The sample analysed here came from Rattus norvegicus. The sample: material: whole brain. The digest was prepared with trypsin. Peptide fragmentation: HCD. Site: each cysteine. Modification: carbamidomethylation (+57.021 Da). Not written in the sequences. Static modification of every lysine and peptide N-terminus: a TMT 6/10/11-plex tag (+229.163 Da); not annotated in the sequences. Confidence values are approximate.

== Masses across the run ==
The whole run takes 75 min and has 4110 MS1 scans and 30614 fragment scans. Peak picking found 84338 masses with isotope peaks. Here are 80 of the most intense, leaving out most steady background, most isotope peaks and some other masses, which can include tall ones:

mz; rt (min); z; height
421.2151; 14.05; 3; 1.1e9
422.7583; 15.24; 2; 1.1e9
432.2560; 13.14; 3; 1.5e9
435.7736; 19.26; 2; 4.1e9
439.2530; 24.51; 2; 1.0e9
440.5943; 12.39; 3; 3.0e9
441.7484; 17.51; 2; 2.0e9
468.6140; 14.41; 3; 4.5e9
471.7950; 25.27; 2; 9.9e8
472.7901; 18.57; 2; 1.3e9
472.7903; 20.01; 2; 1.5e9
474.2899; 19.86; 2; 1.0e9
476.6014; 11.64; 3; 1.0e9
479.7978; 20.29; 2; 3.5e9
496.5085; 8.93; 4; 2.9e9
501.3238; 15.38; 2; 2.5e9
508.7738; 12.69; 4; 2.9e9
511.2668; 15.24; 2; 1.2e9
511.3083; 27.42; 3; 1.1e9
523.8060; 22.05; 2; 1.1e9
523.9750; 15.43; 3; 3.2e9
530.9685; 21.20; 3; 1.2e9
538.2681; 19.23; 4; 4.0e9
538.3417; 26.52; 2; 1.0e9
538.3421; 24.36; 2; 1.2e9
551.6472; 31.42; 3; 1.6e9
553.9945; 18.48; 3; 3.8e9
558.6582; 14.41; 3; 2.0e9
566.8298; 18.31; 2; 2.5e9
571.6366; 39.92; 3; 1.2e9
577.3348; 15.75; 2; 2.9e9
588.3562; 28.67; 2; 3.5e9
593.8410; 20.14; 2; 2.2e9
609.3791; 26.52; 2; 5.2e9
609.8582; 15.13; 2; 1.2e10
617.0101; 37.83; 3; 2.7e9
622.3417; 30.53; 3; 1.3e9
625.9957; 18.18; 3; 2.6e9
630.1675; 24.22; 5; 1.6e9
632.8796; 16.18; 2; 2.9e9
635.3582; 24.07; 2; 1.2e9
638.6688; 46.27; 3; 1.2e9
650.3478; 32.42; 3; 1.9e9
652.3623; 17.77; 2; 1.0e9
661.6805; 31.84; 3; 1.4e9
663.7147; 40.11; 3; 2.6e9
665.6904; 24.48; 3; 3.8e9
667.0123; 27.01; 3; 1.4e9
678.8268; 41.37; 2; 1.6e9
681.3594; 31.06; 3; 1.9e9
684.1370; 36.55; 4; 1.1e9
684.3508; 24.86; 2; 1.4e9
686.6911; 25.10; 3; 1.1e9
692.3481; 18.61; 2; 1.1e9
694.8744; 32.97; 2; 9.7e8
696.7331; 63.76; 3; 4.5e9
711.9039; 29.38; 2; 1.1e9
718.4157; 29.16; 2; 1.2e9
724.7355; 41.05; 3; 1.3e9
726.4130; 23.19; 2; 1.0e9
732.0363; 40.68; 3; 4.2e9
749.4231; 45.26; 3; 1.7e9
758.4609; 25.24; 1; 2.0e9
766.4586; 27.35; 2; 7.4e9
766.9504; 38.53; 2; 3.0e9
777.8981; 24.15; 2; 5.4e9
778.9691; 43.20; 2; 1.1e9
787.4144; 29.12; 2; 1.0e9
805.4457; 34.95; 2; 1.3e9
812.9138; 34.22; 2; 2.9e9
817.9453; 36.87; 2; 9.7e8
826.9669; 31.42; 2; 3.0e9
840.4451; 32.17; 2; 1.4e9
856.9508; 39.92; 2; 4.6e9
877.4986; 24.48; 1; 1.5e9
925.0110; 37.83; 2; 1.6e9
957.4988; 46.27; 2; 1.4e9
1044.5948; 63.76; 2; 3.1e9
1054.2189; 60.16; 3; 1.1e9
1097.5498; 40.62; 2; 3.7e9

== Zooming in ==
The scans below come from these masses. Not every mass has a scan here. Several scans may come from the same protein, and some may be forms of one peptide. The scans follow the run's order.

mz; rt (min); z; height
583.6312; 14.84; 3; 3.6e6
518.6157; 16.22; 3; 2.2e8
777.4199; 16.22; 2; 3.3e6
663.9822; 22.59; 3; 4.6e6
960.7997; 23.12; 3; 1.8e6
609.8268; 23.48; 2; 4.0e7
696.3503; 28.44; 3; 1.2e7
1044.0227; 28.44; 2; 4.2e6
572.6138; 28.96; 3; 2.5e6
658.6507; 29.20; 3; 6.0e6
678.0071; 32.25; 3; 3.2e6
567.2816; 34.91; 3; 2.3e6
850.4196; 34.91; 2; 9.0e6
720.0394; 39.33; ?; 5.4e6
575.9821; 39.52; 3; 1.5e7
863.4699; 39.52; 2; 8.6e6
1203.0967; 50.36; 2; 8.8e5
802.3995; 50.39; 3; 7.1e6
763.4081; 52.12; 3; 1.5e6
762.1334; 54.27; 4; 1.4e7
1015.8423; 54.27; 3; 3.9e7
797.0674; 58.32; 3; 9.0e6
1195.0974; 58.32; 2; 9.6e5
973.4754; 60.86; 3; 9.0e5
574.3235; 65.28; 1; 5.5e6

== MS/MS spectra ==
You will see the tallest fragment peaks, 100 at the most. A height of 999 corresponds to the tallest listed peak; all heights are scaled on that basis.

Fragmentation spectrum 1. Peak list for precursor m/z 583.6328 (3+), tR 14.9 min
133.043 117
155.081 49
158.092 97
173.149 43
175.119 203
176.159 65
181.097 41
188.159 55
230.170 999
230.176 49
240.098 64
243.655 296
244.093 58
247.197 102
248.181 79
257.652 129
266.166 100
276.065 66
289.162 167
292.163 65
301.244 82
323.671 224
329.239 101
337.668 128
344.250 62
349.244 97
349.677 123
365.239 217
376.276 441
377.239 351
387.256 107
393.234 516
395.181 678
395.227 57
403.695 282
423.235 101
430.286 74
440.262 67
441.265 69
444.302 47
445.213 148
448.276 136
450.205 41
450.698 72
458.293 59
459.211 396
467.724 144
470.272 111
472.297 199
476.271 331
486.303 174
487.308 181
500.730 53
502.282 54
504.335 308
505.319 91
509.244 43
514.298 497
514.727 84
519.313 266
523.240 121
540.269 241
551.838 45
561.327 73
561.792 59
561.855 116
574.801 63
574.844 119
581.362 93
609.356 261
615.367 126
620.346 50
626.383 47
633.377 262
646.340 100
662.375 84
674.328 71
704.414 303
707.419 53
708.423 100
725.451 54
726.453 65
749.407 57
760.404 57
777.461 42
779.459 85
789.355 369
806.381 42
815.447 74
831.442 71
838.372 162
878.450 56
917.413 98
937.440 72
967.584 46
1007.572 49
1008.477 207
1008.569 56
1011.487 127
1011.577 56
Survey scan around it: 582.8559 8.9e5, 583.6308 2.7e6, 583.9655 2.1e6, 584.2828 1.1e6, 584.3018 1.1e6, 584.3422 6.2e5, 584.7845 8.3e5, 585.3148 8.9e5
Proposed sequence: FHCDQQAEQK
Estimated probability: 0.99
Annotated peaks:
133.043,C(cam) immonium
230.170,intact tag
257.652,b2(2+)
337.668,b3(2+)
349.244,a1
376.276,y1
377.239,b1
395.181,b4(2+)
450.205,b5-H2O(2+)
450.698,b5-NH3(2+)
459.211,b5(2+)
486.303,a2
487.308,y2-NH3
504.335,y2
514.298,b2
514.727,b6-NH3(2+)
523.240,b6(2+)
615.367,y3-H2O
633.377,y3
646.340,a3
674.328,b3
704.414,y4
789.355,b4
815.447,y5-NH3
917.413,b5

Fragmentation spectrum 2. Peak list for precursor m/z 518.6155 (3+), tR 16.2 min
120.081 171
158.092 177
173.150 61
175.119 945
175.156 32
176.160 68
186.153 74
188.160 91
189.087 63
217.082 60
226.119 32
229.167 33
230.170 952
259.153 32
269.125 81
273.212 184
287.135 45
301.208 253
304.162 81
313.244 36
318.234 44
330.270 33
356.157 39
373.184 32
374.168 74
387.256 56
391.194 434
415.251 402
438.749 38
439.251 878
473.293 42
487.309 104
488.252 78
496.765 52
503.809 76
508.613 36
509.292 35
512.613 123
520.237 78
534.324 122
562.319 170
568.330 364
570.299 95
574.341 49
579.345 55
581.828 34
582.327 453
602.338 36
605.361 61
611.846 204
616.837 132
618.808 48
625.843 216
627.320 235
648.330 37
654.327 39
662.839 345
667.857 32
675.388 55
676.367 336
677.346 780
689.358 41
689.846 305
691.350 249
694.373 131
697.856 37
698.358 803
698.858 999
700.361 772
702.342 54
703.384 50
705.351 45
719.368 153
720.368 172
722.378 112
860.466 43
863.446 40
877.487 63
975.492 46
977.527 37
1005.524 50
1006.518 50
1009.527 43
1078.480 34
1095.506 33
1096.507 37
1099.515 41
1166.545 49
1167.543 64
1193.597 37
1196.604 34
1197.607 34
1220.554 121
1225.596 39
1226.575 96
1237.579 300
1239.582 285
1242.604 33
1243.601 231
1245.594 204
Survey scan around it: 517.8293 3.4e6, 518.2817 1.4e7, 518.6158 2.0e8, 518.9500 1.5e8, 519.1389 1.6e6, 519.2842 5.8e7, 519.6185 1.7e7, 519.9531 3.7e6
Proposed sequence: ANFDKESER
Estimated probability: 0.99
Annotated peaks:
120.081,F immonium
158.092,y1-NH3
175.119,y1
189.087,internal ES-CO
217.082,internal ES
230.170,intact tag
273.212,a1
287.135,y2-NH3
301.208,b1
304.162,y2
373.184,y3-H2O
374.168,y3-NH3
387.256,a2
391.194,y3
415.251,b2
439.251,y5(2+)
473.293,internal DK
487.309,internal KE
488.252,y6-NH3(2+)
496.765,y6(2+)
509.292,b5-NH3(2+)
512.613,p-H2O(3+)
520.237,y4
534.324,a3
562.319,b3
570.299,y7(2+)
574.341,internal KES
582.327,b6(2+)
602.338,internal DKE
616.837,b7-H2O(2+)
618.808,y8-NH3(2+)
625.843,b7(2+)
627.320,y8(2+)
677.346,b4
703.384,internal KESE
860.466,y5-NH3
877.487,y5
975.492,y6-NH3

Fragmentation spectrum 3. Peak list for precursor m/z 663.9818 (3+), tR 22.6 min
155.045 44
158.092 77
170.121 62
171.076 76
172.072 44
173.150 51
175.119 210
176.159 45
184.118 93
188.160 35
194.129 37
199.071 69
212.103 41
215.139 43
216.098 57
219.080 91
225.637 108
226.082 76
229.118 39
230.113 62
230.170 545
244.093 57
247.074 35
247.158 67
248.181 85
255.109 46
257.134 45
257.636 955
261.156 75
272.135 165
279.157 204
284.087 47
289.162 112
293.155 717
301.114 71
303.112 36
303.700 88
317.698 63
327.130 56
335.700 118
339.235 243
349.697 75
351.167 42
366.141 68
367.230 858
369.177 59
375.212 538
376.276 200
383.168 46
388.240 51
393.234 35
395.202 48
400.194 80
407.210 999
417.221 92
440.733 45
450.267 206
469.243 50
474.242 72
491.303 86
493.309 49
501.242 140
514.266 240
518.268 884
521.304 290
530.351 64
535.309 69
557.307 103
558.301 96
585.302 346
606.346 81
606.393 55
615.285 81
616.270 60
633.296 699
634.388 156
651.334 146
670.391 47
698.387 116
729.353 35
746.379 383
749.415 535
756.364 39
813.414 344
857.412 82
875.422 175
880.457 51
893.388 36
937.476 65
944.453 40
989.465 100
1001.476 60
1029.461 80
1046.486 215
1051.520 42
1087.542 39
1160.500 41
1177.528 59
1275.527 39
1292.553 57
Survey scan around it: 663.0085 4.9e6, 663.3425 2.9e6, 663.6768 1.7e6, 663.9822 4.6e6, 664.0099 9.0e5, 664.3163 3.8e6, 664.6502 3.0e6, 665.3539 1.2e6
Proposed sequence: HM[+15.9949]ALDMGNEIDTQNR
Estimated probability: 0.99
Annotated peaks:
158.092,y1-NH3
172.072,internal GN
175.119,y1
184.118,b1(2+)
212.103,internal TQ-H2O
216.098,internal NE-CO
219.080,internal M[+15.9949]A
226.082,internal NE-H2O
229.118,internal LD
230.113,internal TQ
230.170,intact tag
244.093,internal NE
247.074,internal DM
257.636,b2(2+)
272.135,y2-NH3
289.162,y2
293.155,b3(2+)
301.114,internal GNE
303.112,internal MGN
339.235,a1
349.697,b4(2+)
367.230,b1
400.194,y3-NH3
407.210,b5(2+)
417.221,y3
450.267,b2-CH4SO
501.242,b7(2+)
514.266,b2
518.268,y4
521.304,b3-CH4SO
557.307,a3
585.302,b3
615.285,y5-H2O
616.270,y5-NH3
633.296,y5
634.388,b4-CH4SO
670.391,a4
698.387,b4
729.353,y6-NH3
746.379,y6
749.415,b5-CH4SO
813.414,b5
857.412,y7-H2O
875.422,y7
880.457,b6-CH4SO
937.476,b7-CH4SO
944.453,b6
989.465,y8
1001.476,b7
1029.461,y9-NH3
1046.486,y9
1051.520,b8-CH4SO
1160.500,y10-NH3
1177.528,y10
1275.527,y11-NH3
1292.553,y11

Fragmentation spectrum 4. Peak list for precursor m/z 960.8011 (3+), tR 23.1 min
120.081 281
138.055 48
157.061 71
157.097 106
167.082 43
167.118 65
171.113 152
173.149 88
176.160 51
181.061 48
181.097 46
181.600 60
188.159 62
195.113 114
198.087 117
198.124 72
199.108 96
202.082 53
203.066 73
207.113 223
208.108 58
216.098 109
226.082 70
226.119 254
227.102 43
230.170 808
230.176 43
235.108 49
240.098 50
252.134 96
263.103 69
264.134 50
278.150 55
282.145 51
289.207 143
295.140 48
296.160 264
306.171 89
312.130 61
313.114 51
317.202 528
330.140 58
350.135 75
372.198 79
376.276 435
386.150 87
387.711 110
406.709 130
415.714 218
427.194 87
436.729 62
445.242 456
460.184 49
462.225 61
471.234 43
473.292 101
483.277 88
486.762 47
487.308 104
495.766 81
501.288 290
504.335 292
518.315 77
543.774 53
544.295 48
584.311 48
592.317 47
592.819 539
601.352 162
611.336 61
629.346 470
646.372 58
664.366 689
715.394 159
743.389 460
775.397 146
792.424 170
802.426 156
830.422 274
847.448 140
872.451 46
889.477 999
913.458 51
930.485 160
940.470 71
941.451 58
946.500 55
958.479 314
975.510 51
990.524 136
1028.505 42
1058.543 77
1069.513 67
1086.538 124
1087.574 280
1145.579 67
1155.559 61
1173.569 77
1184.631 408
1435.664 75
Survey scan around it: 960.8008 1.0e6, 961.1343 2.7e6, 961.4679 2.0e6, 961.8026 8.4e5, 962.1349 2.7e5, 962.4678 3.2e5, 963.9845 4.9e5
Proposed sequence: SPSQNSQQSFDSSSPPTPQCQK
Estimated probability: 0.99
Annotated peaks:
120.081,F immonium
167.118,internal PP-CO
171.113,internal PT-CO
181.097,internal PT-H2O
195.113,internal PP
198.087,internal SQ-H2O
198.124,internal PQ-CO
199.108,internal PT
202.082,internal NS
203.066,internal DS
207.113,internal SF-CO
216.098,internal SQ
226.119,internal PQ
230.170,intact tag
235.108,internal SF
263.103,internal FD
264.134,internal SPP-H2O
278.150,internal PPT-H2O
282.145,internal SPP
289.207,a1
296.160,internal PPT
312.130,internal SQN-H2O
317.202,b1
330.140,internal SQN
350.135,internal SFD
376.276,y1
386.150,internal PQC
427.194,internal PSQN
436.729,y5-NH3(2+)
445.242,y5(2+)
473.292,a3
483.277,b3-H2O
486.762,y6-H2O(2+)
487.308,y2-NH3
495.766,y6(2+)
501.288,b3
504.335,y2
544.295,y7(2+)
584.311,y8-NH3(2+)
592.819,y8(2+)
601.352,a4
611.336,b4-H2O
629.346,b4
664.366,y3
715.394,a5
743.389,b5
775.397,y4-NH3
792.424,y4
802.426,a6
830.422,b6
872.451,y5-NH3
889.477,y5
930.485,a7
940.470,b7-H2O
941.451,b7-NH3
958.479,b7
990.524,y6
1058.543,a8
1069.513,y17(2+)
1086.538,b8
1087.574,y7
1145.579,a9
1155.559,b9-H2O
1173.569,b9
1184.631,y8
1435.664,b11

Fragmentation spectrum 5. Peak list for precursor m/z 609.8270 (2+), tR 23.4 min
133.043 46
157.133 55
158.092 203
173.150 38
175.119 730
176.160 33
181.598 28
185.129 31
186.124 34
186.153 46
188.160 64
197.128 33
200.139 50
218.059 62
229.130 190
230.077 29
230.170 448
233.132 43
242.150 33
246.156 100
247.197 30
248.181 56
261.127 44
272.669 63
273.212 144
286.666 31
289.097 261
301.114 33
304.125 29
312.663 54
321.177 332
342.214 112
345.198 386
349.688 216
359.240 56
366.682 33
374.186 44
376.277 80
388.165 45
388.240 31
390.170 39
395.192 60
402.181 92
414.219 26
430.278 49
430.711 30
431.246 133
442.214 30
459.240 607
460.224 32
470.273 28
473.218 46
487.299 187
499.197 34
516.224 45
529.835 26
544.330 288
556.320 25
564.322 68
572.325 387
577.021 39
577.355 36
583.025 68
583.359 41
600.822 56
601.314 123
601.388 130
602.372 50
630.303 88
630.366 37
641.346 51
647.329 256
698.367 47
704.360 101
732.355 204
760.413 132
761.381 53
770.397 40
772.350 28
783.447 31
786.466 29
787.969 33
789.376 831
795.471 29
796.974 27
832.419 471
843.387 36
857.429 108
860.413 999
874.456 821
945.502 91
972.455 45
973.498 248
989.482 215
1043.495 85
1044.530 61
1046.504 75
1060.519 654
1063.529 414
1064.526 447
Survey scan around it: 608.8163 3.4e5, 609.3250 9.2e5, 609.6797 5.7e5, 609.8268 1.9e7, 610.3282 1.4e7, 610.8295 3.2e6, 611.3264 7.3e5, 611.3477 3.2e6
Proposed sequence: DNICGALAR
Estimated probability: 0.99
Annotated peaks:
133.043,C(cam) immonium
157.133,internal AL-CO
158.092,y1-NH3
175.119,y1
185.129,internal AL
218.059,internal CG
229.130,y2-NH3
230.170,intact tag
242.150,internal GAL
246.156,y2
289.097,internal CGA
342.214,y3-NH3
345.198,b1
359.240,y3
388.165,internal NIC
402.181,internal ICGA
430.278,y4
431.246,a2
442.214,b2-NH3
459.240,b2
470.273,y5-NH3
487.299,y5
544.330,a3
572.325,b3
600.822,p-H2O(2+)
601.314,p-NH3(2+)
630.303,y6-NH3
647.329,y6
704.360,a4
732.355,b4
760.413,y7
761.381,a5
772.350,b5-NH3
789.376,b5
832.419,a6
843.387,b6-NH3
857.429,y8-NH3
860.413,b6
874.456,y8
945.502,a7
973.498,b7
1044.530,b8

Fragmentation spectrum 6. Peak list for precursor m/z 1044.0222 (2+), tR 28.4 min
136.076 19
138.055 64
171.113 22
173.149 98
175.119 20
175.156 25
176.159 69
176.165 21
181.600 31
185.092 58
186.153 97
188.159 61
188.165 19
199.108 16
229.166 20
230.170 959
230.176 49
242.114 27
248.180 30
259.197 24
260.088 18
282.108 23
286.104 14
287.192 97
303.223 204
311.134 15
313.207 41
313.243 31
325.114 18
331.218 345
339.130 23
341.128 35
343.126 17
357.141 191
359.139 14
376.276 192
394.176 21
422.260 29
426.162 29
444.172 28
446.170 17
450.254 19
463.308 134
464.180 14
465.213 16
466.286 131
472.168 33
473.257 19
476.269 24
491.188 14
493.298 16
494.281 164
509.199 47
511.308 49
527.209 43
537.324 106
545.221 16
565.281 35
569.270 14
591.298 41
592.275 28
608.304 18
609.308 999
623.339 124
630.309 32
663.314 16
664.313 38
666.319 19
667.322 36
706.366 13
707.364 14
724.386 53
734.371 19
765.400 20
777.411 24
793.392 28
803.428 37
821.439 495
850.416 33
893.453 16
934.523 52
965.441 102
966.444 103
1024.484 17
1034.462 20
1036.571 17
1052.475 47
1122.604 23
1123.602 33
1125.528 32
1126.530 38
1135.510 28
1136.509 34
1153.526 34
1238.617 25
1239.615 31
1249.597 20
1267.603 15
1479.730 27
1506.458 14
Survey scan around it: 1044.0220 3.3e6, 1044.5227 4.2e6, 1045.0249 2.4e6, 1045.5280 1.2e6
Proposed sequence: TYDPSGDSTLPTCSK
Estimated probability: 0.99
Annotated peaks:
136.076,Y immonium
171.113,internal PT-CO
185.092,internal PS
199.108,internal PT
230.170,intact tag
242.114,internal PSG
260.088,internal SGD
303.223,a1
331.218,b1
341.128,internal PTC-H2O
357.141,internal DPSG
359.139,internal PTC
376.276,y1
444.172,internal PSGDS
446.170,internal PTCS
463.308,y2
466.286,a2
476.269,b2-H2O
494.281,b2
545.221,internal PSGDST
591.298,b3-H2O
609.308,b3
623.339,y3
706.366,b4
707.364,y4-NH3
724.386,y4
765.400,a5
793.392,b5
803.428,y5-H2O
821.439,y5
850.416,b6
934.523,y6
965.441,b7
966.444,b7 M+1
1024.484,a8
1034.462,b8-H2O
1052.475,b8
1122.604,y8
1125.528,a9
1126.530,a9 M+1
1135.510,b9-H2O
1136.509,b9-H2O M+1
1153.526,b9

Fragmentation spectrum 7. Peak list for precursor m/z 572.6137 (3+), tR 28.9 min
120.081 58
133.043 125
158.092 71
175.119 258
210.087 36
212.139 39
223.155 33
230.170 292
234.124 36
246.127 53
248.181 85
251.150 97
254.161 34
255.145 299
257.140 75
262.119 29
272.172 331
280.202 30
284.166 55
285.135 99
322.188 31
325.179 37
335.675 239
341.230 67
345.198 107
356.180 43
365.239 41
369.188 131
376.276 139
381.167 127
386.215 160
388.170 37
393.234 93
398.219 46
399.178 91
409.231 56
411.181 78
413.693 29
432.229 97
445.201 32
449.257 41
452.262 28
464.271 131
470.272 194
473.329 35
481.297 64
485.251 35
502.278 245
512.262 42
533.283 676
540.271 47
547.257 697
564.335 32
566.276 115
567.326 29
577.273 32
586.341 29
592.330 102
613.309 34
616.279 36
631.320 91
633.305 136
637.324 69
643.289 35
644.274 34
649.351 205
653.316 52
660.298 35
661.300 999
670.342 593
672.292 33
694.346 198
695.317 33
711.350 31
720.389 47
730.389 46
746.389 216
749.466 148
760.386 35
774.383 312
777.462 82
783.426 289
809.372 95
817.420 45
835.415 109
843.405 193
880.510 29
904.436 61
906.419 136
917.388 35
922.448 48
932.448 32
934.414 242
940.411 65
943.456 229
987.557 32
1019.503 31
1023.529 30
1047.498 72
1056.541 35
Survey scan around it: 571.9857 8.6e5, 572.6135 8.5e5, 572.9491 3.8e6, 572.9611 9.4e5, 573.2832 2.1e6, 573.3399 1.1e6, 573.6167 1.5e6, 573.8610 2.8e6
Proposed sequence: YAQGADSVEPM[+15.9949]FR
Estimated probability: 0.90
Annotated peaks:
120.081,F immonium
158.092,y1-NH3
175.119,y1
230.170,intact tag
322.188,y2
365.239,a1
393.234,b1
464.271,b2
502.278,y4-CH4SO
564.335,a3
566.276,y4
592.330,b3
631.320,y5-CH4SO
649.351,b4
695.317,y5
720.389,b5
730.389,y6-CH4SO
817.420,y7-CH4SO
835.415,b6
904.436,b7-H2O
922.448,b7
932.448,y8-CH4SO

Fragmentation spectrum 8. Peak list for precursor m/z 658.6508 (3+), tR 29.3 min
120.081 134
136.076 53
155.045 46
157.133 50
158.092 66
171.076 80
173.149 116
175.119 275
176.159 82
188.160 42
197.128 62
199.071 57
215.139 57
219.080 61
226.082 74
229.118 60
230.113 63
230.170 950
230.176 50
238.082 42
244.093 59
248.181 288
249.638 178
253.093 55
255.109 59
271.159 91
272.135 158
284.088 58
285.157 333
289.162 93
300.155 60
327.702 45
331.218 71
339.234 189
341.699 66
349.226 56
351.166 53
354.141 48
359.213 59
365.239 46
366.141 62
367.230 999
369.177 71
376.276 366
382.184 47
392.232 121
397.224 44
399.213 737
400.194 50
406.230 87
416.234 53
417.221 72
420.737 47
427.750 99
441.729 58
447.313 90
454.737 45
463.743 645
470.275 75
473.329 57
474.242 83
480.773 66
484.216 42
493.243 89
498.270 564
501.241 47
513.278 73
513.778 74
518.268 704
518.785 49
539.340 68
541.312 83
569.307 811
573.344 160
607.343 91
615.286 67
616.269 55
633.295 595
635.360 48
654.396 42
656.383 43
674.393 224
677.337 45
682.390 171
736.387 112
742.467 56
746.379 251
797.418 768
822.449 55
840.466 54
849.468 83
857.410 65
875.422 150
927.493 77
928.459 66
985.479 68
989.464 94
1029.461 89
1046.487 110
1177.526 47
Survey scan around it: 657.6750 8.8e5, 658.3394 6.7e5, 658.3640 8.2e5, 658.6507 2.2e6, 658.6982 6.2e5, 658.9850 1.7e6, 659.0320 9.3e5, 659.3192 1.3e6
Compared with scan 3, the neutral mass is about 15.99 Da lighter. The peaks in common include that scan's y3, y4, y5, y6, y7, y8, y9 and y10. Moved by the same mass, divided by the ion's charge: scan 3's b2 to 498.270, b2(2+) to 249.638, b3 to 569.307, b3(2+) to 285.157, b4 to 682.390.
Proposed sequence: HMALDMGNEIDTQNR
Estimated probability: 0.99
Annotated peaks:
158.092,y1-NH3
175.119,y1
226.082,internal NE-H2O
229.118,internal LD
230.113,internal TQ
230.170,intact tag
244.093,internal NE
249.638,b2(2+)
272.135,y2-NH3
285.157,b3(2+)
289.162,y2
300.155,internal ALD
339.234,a1
341.699,b4(2+)
367.230,b1
399.213,b5(2+)
400.194,y3-NH3
417.221,y3
470.275,a2
493.243,b7(2+)
498.270,b2
501.241,y4-NH3
518.268,y4
541.312,a3
569.307,b3
615.286,y5-H2O
616.269,y5-NH3
633.295,y5
654.396,a4
682.390,b4
746.379,y6
797.418,b5
857.410,y7-H2O
875.422,y7
928.459,b6
985.479,b7
989.464,y8
1029.461,y9-NH3
1046.487,y9
1177.526,y10
Looks chimeric with: TLETHDVVIECAK (3+, m/z 658.37): y1 376.276, y2 447.313, b3 573.344, y3 607.343, b4 674.393, y4 736.387, y5 849.468

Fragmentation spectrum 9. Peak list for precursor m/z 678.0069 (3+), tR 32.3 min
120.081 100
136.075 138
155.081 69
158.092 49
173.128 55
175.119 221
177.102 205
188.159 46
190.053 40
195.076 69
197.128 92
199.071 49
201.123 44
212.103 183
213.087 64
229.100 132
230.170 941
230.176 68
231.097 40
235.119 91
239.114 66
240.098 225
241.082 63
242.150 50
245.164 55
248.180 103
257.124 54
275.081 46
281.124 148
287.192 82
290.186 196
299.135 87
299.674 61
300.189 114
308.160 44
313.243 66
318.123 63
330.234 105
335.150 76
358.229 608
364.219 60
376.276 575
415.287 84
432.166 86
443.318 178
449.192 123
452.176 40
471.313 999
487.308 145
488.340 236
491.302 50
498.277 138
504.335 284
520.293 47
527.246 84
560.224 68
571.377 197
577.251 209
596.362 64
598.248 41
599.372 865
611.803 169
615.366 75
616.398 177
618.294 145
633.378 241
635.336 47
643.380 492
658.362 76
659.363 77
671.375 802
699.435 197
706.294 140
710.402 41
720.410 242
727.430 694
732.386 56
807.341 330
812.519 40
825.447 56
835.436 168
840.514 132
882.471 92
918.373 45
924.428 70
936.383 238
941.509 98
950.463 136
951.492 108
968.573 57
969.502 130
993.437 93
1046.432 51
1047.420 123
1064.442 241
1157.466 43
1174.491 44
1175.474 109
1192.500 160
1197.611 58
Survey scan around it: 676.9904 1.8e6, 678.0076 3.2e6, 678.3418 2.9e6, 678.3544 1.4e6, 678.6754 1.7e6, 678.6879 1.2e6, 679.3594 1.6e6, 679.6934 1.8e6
Proposed sequence: GALQQLQQETEQNCR
Estimated probability: 0.99
Annotated peaks:
158.092,y1-NH3
175.119,y1
230.170,intact tag
287.192,b1
318.123,y2-NH3
330.234,a2
335.150,y2
358.229,b2
432.166,y3-NH3
443.318,a3
449.192,y3
471.313,b3
560.224,y4-NH3
571.377,a4
577.251,y4
599.372,b4
699.435,a5
706.294,y5
710.402,b5-NH3
727.430,b5
807.341,y6
812.519,a6
840.514,b6
918.373,y7-H2O
936.383,y7
968.573,b7
1046.432,y8-H2O
1047.420,y8-NH3
1064.442,y8
1174.491,y9-H2O
1175.474,y9-NH3
1192.500,y9

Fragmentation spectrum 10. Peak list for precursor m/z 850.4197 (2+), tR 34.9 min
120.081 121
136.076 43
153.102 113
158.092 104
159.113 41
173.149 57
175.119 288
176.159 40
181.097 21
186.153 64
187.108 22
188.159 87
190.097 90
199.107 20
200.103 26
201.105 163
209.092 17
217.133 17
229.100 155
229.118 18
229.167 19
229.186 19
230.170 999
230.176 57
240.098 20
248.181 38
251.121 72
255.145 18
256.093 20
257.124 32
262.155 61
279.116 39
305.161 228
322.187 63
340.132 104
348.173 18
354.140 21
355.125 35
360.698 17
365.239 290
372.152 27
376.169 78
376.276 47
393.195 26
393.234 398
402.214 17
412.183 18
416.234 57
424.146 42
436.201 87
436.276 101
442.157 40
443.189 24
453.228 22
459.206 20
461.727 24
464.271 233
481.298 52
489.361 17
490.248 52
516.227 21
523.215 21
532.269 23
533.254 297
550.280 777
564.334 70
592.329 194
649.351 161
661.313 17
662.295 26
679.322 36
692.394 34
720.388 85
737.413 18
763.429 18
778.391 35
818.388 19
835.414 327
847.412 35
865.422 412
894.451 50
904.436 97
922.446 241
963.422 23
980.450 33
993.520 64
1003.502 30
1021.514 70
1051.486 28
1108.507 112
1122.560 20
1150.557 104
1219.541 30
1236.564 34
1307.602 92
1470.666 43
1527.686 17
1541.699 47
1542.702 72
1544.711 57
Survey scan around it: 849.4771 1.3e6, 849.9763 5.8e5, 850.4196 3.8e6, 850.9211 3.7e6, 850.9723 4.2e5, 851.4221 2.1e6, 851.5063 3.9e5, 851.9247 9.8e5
Compared with scan 7, this peptide measures about 15.99 Da lighter. The peaks in common include that scan's b2, b3, b4, b5, b6, b7, y1 and y2. Shifted by that mass: scan 7's y4 to 550.280, y5 to 679.322.
Proposed sequence: YAQGADSVEPMFR
Estimated probability: 0.99
Annotated peaks:
120.081,F immonium
136.076,Y immonium
158.092,y1-NH3
159.113,internal SV-CO
175.119,y1
187.108,internal SV
200.103,internal AQ
201.105,internal PM-CO
229.100,internal PM
229.118,internal VE
230.170,intact tag
251.121,internal MF-CO
257.124,internal AQG
279.116,internal MF
305.161,y2-NH3
322.187,y2
365.239,a1
372.152,internal QGAD
376.169,internal PMF
393.234,b1
436.201,y3-NH3
436.276,a2
453.228,y3
464.271,b2
532.269,y4-H2O
533.254,y4-NH3
550.280,y4
564.334,a3
592.329,b3
649.351,b4
661.313,y5-H2O
662.295,y5-NH3
679.322,y5
692.394,a5
720.388,b5
778.391,y6
818.388,b6-NH3
835.414,b6
847.412,y7-H2O
865.422,y7
894.451,a7
904.436,b7-H2O
922.446,b7
963.422,y8-NH3
980.450,y8
993.520,a8
1003.502,b8-H2O
1021.514,b8
1051.486,y9
1108.507,y10
1122.560,a9
1150.557,b9
1219.541,y11-NH3
1236.564,y11
1307.602,y12

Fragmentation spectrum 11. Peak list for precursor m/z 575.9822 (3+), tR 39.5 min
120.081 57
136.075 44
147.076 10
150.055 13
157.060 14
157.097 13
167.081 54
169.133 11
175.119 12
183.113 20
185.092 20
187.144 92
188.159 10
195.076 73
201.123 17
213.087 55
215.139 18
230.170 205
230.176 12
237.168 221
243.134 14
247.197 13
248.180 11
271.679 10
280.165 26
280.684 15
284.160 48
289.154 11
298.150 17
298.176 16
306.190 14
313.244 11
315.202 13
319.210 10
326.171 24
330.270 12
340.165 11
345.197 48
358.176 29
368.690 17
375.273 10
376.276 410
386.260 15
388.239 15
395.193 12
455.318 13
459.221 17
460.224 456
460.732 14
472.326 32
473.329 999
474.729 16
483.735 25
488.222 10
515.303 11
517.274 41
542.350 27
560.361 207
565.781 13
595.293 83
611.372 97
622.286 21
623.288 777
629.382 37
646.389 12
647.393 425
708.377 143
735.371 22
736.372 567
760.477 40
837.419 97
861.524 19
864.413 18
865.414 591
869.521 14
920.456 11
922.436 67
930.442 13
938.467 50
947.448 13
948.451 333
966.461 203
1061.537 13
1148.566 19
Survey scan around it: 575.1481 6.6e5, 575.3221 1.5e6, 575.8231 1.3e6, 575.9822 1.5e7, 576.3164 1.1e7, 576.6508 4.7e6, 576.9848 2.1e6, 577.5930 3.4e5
Proposed sequence: DDYLETLSSPK
Estimated probability: 0.99
Annotated peaks:
136.075,Y immonium
157.097,internal SP-CO
167.081,internal SP-H2O
183.113,internal LS-H2O
185.092,internal SP
187.144,internal TL-CO
201.123,internal LS
215.139,internal TL
230.170,intact tag
237.168,y2(2+)
243.134,internal LE
271.679,y3-H2O(2+)
280.684,y3(2+)
345.197,b1
376.276,y1
455.318,y2-H2O
460.224,b2
473.329,y2
542.350,y3-H2O
560.361,y3
595.293,a3
623.288,b3
629.382,y4-H2O
647.393,y4
708.377,a4
736.372,b4
760.477,y5
837.419,a5
861.524,y6
865.414,b5
938.467,a6
948.451,b6-H2O
966.461,b6
1061.537,b7-H2O
1148.566,b8-H2O

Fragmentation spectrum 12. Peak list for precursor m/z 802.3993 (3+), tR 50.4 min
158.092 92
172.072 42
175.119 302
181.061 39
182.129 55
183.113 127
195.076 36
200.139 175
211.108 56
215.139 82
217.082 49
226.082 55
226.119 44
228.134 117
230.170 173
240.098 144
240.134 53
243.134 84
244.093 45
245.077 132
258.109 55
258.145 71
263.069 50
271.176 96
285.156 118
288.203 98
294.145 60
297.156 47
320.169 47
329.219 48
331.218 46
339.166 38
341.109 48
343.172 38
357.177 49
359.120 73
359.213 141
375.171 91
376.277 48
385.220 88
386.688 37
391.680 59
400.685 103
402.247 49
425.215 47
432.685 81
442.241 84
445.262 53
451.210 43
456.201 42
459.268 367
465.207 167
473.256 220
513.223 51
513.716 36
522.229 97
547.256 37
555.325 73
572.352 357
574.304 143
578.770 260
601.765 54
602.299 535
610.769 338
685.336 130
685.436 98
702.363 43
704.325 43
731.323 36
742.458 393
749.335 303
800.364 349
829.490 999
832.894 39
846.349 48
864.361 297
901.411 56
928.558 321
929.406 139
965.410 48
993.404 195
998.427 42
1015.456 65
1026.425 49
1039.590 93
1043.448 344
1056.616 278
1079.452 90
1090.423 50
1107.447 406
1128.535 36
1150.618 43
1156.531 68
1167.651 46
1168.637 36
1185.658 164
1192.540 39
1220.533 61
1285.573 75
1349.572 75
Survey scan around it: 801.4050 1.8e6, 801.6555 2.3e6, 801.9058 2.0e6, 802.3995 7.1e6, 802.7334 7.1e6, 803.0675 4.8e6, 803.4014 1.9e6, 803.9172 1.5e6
Proposed sequence: ENEM[+15.9949]DENLEQVSGIIGNLR
Estimated probability: 0.99
Annotated peaks:
158.092,y1-NH3
172.072,internal GN
175.119,y1
200.139,internal NL-CO
215.139,internal LE-CO
217.082,internal DE-CO
226.082,internal NE-H2O
228.134,internal NL
230.170,intact tag
240.098,internal EQ-H2O
240.134,internal SGI-H2O
243.134,internal LE
244.093,internal NE
245.077,internal DE
258.109,internal EQ
258.145,internal SGI
263.069,internal M[+15.9949]D
271.176,y2-NH3
285.156,internal IGN
288.203,y2
331.218,a1
339.166,internal ENL-H2O
341.109,internal DEN-H2O
357.177,internal ENL
359.120,internal DEN
359.213,b1
385.220,y3-NH3
402.247,y3
442.241,y4-NH3
445.262,a2
459.268,y4
473.256,b2
555.325,y5-NH3
572.352,y5
574.304,a3
602.299,b3
685.336,b4-CH4SO
685.436,y6
731.323,b4-H2O
742.458,y7
749.335,b4
800.364,b5-CH4SO
829.490,y8
846.349,b5-H2O
864.361,b5
928.558,y9
929.406,b6-CH4SO
965.410,a6
993.404,b6
1039.590,y10-NH3
1043.448,b7-CH4SO
1056.616,y10
1079.452,a7
1090.423,b7-NH3
1107.447,b7
1156.531,b8-CH4SO
1167.651,y11-H2O
1168.637,y11-NH3
1185.658,y11
1192.540,a8
1220.533,b8
1285.573,b9-CH4SO
1349.572,b9

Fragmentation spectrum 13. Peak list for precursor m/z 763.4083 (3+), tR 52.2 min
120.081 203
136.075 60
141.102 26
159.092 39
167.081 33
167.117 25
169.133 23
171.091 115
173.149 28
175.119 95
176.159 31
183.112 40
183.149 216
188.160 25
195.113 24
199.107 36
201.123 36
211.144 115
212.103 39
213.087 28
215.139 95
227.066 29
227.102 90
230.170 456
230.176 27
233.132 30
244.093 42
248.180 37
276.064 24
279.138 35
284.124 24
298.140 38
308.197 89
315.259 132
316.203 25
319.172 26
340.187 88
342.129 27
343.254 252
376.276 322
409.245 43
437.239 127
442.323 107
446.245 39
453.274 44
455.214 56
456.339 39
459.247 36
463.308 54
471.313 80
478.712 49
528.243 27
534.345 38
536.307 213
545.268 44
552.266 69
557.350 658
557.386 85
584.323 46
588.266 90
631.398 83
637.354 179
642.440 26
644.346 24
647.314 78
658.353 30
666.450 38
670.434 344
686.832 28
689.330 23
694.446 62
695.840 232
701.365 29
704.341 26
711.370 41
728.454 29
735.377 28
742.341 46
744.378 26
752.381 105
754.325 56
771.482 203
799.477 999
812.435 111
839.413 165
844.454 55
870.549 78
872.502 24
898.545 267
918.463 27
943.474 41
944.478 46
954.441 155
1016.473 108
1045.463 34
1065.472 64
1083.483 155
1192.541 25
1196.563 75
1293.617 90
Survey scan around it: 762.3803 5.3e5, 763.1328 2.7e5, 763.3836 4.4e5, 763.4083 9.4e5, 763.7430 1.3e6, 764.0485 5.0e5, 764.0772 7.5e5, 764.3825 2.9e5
Proposed sequence: LVDLEVPPLEDSDTCK
Estimated probability: 0.99
Annotated peaks:
167.117,internal PP-CO
183.149,internal PL-CO
195.113,internal PP
211.144,internal PL
230.170,intact tag
308.197,internal PPL
315.259,a1
340.187,internal PLE
343.254,b1
376.276,y1
437.239,internal PPLE
442.323,b2
455.214,internal PLED
536.307,y2
552.266,internal PPLED
557.350,b3
637.354,y3
642.440,a4
647.314,y9(2+)
670.434,b4
686.832,y10-H2O(2+)
695.840,y10(2+)
752.381,y4
771.482,a5
799.477,b5
839.413,y5
870.549,a6
898.545,b6
954.441,y6
1065.472,y7-H2O
1083.483,y7
1196.563,y8
1293.617,y9

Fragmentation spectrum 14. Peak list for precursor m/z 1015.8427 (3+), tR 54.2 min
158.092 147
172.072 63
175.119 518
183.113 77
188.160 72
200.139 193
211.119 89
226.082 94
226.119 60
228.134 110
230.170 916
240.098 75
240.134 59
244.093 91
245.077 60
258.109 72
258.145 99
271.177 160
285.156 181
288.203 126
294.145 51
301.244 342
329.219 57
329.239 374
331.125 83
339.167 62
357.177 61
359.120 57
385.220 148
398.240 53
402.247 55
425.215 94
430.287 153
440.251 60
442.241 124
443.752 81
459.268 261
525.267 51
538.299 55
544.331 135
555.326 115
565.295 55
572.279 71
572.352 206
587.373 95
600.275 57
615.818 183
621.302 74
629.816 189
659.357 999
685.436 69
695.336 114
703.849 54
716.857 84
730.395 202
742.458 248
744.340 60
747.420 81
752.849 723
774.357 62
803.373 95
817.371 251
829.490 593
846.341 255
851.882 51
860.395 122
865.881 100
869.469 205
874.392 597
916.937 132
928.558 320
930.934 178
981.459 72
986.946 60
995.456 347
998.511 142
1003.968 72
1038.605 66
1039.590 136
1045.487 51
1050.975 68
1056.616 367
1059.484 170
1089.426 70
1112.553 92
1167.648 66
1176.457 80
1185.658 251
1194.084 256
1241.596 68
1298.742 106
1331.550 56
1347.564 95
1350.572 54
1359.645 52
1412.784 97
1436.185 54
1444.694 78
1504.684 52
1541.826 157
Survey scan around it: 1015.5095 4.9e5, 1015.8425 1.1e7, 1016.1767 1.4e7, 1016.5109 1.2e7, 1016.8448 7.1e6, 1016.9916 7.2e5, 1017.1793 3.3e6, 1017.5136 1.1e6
Compared with scan 12, this peptide measures about 640.33 Da heavier. Shared peaks include scan 12's y4, y5, y6, y7, y8, y9, y10 and y11. Moved by the same mass: scan 12's b5 to 1504.684 (b11 here).
Proposed sequence: VTNDARENEMDENLEQVSGIIGNLR
Estimated probability: 0.99
Annotated peaks:
158.092,y1-NH3
172.072,internal GN
175.119,y1
200.139,internal NL-CO
226.082,internal EN-H2O
228.134,internal NL
230.170,intact tag
240.098,internal EQ-H2O
240.134,internal SGI-H2O
244.093,internal EN
245.077,internal DE
258.109,internal EQ
258.145,internal SGI
271.177,y2-NH3
285.156,internal IGN
288.203,y2
301.244,a1
329.239,b1
331.125,internal TND
339.167,internal ENL-H2O
357.177,internal ENL
359.120,internal DEN
385.220,y3-NH3
398.240,internal IIGN
402.247,y3
430.287,b2
442.241,y4-NH3
443.752,b6(2+)
459.268,y4
544.331,b3
555.326,y5-NH3
565.295,b8(2+)
572.352,y5
621.302,b9-NH3(2+)
629.816,b9(2+)
659.357,b4
685.436,y6
695.336,b10(2+)
730.395,b5
742.458,y7
744.340,b11-NH3(2+)
752.849,b11(2+)
817.371,b12(2+)
829.490,y8
865.881,b13-NH3(2+)
869.469,b6-NH3
874.392,b13(2+)
928.558,y9
930.934,b14(2+)
986.946,b15-NH3(2+)
995.456,b15(2+)
998.511,b7-NH3
1038.605,y10-H2O
1039.590,y10-NH3
1050.975,b16-NH3(2+)
1056.616,y10
1059.484,b16(2+)
1112.553,b8-NH3
1167.648,y11-H2O
1185.658,y11
1194.084,y21(2+)
1241.596,b9-NH3
1298.742,y12
1412.784,y13
1504.684,b11
1541.826,y14

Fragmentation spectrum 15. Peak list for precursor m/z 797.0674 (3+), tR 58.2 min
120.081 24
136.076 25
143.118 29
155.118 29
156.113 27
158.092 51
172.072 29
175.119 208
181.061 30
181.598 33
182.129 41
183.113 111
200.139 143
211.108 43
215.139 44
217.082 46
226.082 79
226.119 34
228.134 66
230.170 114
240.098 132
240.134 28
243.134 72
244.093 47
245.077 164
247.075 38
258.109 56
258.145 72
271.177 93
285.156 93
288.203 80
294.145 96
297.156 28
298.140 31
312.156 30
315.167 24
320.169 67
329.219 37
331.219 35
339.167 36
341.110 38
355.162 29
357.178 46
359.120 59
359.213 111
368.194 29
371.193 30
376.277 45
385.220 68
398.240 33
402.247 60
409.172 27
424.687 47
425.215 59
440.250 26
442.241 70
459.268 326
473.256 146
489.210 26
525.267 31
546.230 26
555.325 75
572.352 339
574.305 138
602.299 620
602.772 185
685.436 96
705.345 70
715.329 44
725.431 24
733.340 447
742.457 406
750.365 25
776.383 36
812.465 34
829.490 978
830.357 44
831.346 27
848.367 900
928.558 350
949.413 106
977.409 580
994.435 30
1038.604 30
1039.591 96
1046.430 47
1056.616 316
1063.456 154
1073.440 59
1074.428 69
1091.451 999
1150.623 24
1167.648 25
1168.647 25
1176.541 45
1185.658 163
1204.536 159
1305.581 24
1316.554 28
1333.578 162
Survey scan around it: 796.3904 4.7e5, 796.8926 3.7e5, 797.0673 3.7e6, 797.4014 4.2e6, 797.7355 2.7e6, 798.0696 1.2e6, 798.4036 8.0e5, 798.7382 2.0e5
Compared with scan 12, the neutral mass is about 16.00 Da lighter. Recurring here: scan 12's y4, y5, y6, y7, y8, y9, y10 and y11. Shifted by that mass: that scan's b4 to 733.340, b5 to 848.367, b6 to 977.409, b7 to 1091.451, b8 to 1204.536.
Proposed sequence: ENEMDENLEQVSGIIGNLR
Estimated probability: 0.99
Annotated peaks:
158.092,y1-NH3
172.072,internal GN
175.119,y1
200.139,internal NL-CO
215.139,internal LE-CO
217.082,internal DE-CO
226.082,internal NE-H2O
228.134,internal NL
230.170,intact tag
240.098,internal EQ-H2O
240.134,internal SGI-H2O
243.134,internal LE
244.093,internal NE
245.077,internal DE
247.075,internal MD
258.109,internal EQ
258.145,internal SGI
271.177,y2-NH3
285.156,internal IGN
288.203,y2
297.156,internal QVS-H2O
315.167,internal QVS
331.219,a1
339.167,internal ENL-H2O
341.110,internal DEN-H2O
357.178,internal ENL
359.120,internal DEN
359.213,b1
371.193,internal LEQ
385.220,y3-NH3
398.240,internal IIGN
402.247,y3
442.241,y4-NH3
459.268,y4
473.256,b2
555.325,y5-NH3
572.352,y5
574.305,a3
602.299,b3
685.436,y6
705.345,a4
715.329,b4-H2O
725.431,y7-NH3
733.340,b4
742.457,y7
812.465,y8-NH3
829.490,y8
830.357,b5-H2O
831.346,b5-NH3
848.367,b5
928.558,y9
949.413,a6
977.409,b6
1038.604,y10-H2O
1039.591,y10-NH3
1056.616,y10
1063.456,a7
1073.440,b7-H2O
1074.428,b7-NH3
1091.451,b7
1167.648,y11-H2O
1168.647,y11-H2O M+1
1176.541,a8
1185.658,y11
1204.536,b8
1305.581,a9
1316.554,b9-NH3
1333.578,b9

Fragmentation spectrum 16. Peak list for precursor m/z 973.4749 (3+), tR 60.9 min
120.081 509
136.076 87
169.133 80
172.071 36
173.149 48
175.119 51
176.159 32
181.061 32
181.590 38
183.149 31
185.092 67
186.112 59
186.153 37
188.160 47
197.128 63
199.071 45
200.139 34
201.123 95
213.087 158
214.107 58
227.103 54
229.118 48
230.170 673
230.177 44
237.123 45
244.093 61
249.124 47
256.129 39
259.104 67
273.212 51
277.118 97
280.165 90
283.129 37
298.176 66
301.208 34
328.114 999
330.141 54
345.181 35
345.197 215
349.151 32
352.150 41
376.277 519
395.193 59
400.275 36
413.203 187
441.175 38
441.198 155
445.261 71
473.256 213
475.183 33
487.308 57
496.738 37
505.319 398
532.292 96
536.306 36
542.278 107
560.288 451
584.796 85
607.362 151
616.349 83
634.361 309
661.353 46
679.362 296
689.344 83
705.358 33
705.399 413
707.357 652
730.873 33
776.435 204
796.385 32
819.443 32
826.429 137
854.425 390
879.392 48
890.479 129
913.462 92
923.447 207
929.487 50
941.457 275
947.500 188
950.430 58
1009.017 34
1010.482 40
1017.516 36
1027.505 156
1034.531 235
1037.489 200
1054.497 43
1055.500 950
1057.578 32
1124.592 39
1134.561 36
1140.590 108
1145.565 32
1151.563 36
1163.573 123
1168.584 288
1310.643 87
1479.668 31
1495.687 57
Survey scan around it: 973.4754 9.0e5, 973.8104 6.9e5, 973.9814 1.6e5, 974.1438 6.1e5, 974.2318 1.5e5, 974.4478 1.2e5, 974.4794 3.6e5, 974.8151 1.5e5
Proposed sequence: DQSFFSNLPDDIFESGNAAEEK
Estimated probability: 0.99
Annotated peaks:
120.081,F immonium
172.071,internal GN
185.092,internal PD-CO
201.123,internal DI-CO
213.087,internal PD
229.118,internal DI
230.170,intact tag
249.124,internal FE-CO
259.104,internal SGN
277.118,internal FE
328.114,internal PDD
330.141,internal SGNA
345.197,b1
349.151,internal FSN
376.277,y1
441.198,internal LPDD
445.261,a2
473.256,b2
487.308,y2-H2O
505.319,y2
532.292,a3
542.278,b3-H2O
560.288,b3
616.349,y3-H2O
634.361,y3
679.362,a4
689.344,b4-H2O
705.399,y4
707.357,b4
776.435,y5
826.429,a5
854.425,b5
890.479,y6
913.462,a6
923.447,b6-H2O
929.487,y7-H2O
941.457,b6
947.500,y7
1027.505,a7
1034.531,y8
1037.489,b7-H2O
1055.500,b7
1140.590,a8
1145.565,y9-H2O
1151.563,b8-NH3
1163.573,y9
1168.584,b8
1310.643,y10
1495.687,b11

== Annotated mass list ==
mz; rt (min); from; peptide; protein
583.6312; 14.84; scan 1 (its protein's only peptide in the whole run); FHCDQQAEQK; Cracd (rests on one peptide)
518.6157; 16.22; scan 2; ANFDKESER; Kpnb1
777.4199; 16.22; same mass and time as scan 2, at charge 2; ANFDKESER; Kpnb1
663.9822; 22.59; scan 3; HM[+15.9949]ALDMGNEIDTQNR; Snap25
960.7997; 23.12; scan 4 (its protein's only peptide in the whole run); SPSQNSQQSFDSSSPPTPQCQK; Bcr (rests on one peptide)
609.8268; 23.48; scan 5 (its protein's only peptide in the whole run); DNICGALAR; Ipo4 (rests on one peptide)
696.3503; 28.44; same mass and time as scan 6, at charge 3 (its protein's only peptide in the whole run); TYDPSGDSTLPTCSK; Nop58 (rests on one peptide)
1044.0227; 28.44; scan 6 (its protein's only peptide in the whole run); TYDPSGDSTLPTCSK; Nop58 (rests on one peptide)
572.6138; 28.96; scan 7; YAQGADSVEPM[+15.9949]FR; Ago1
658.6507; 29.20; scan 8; HMALDMGNEIDTQNR; Snap25
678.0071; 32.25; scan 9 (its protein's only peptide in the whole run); GALQQLQQETEQNCR; Kifc2 (rests on one peptide)
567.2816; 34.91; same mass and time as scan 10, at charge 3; YAQGADSVEPMFR; Ago1
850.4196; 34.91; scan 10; YAQGADSVEPMFR; Ago1
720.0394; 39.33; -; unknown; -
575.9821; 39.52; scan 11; DDYLETLSSPK; Sgip1
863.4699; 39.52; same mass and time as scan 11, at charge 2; DDYLETLSSPK; Sgip1
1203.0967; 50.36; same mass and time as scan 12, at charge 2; ENEM[+15.9949]DENLEQVSGIIGNLR; Snap25
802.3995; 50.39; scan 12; ENEM[+15.9949]DENLEQVSGIIGNLR; Snap25
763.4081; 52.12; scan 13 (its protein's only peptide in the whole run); LVDLEVPPLEDSDTCK; Ccdc181 (rests on one peptide)
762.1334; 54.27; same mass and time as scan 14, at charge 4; VTNDARENEMDENLEQVSGIIGNLR; Snap25
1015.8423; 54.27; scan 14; VTNDARENEMDENLEQVSGIIGNLR; Snap25
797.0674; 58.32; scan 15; ENEMDENLEQVSGIIGNLR; Snap25
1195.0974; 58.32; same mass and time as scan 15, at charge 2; ENEMDENLEQVSGIIGNLR; Snap25
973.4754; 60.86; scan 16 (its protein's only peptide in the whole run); DQSFFSNLPDDIFESGNAAEEK; Ripor2 (rests on one peptide)
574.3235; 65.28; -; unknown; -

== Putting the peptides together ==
- Scans 3, 8, 12, 14 and 15: 3 peptides of Synaptosomal-associated protein 25 (Snap25, P60881). These scans cover residues 137-176 of its 206 residues.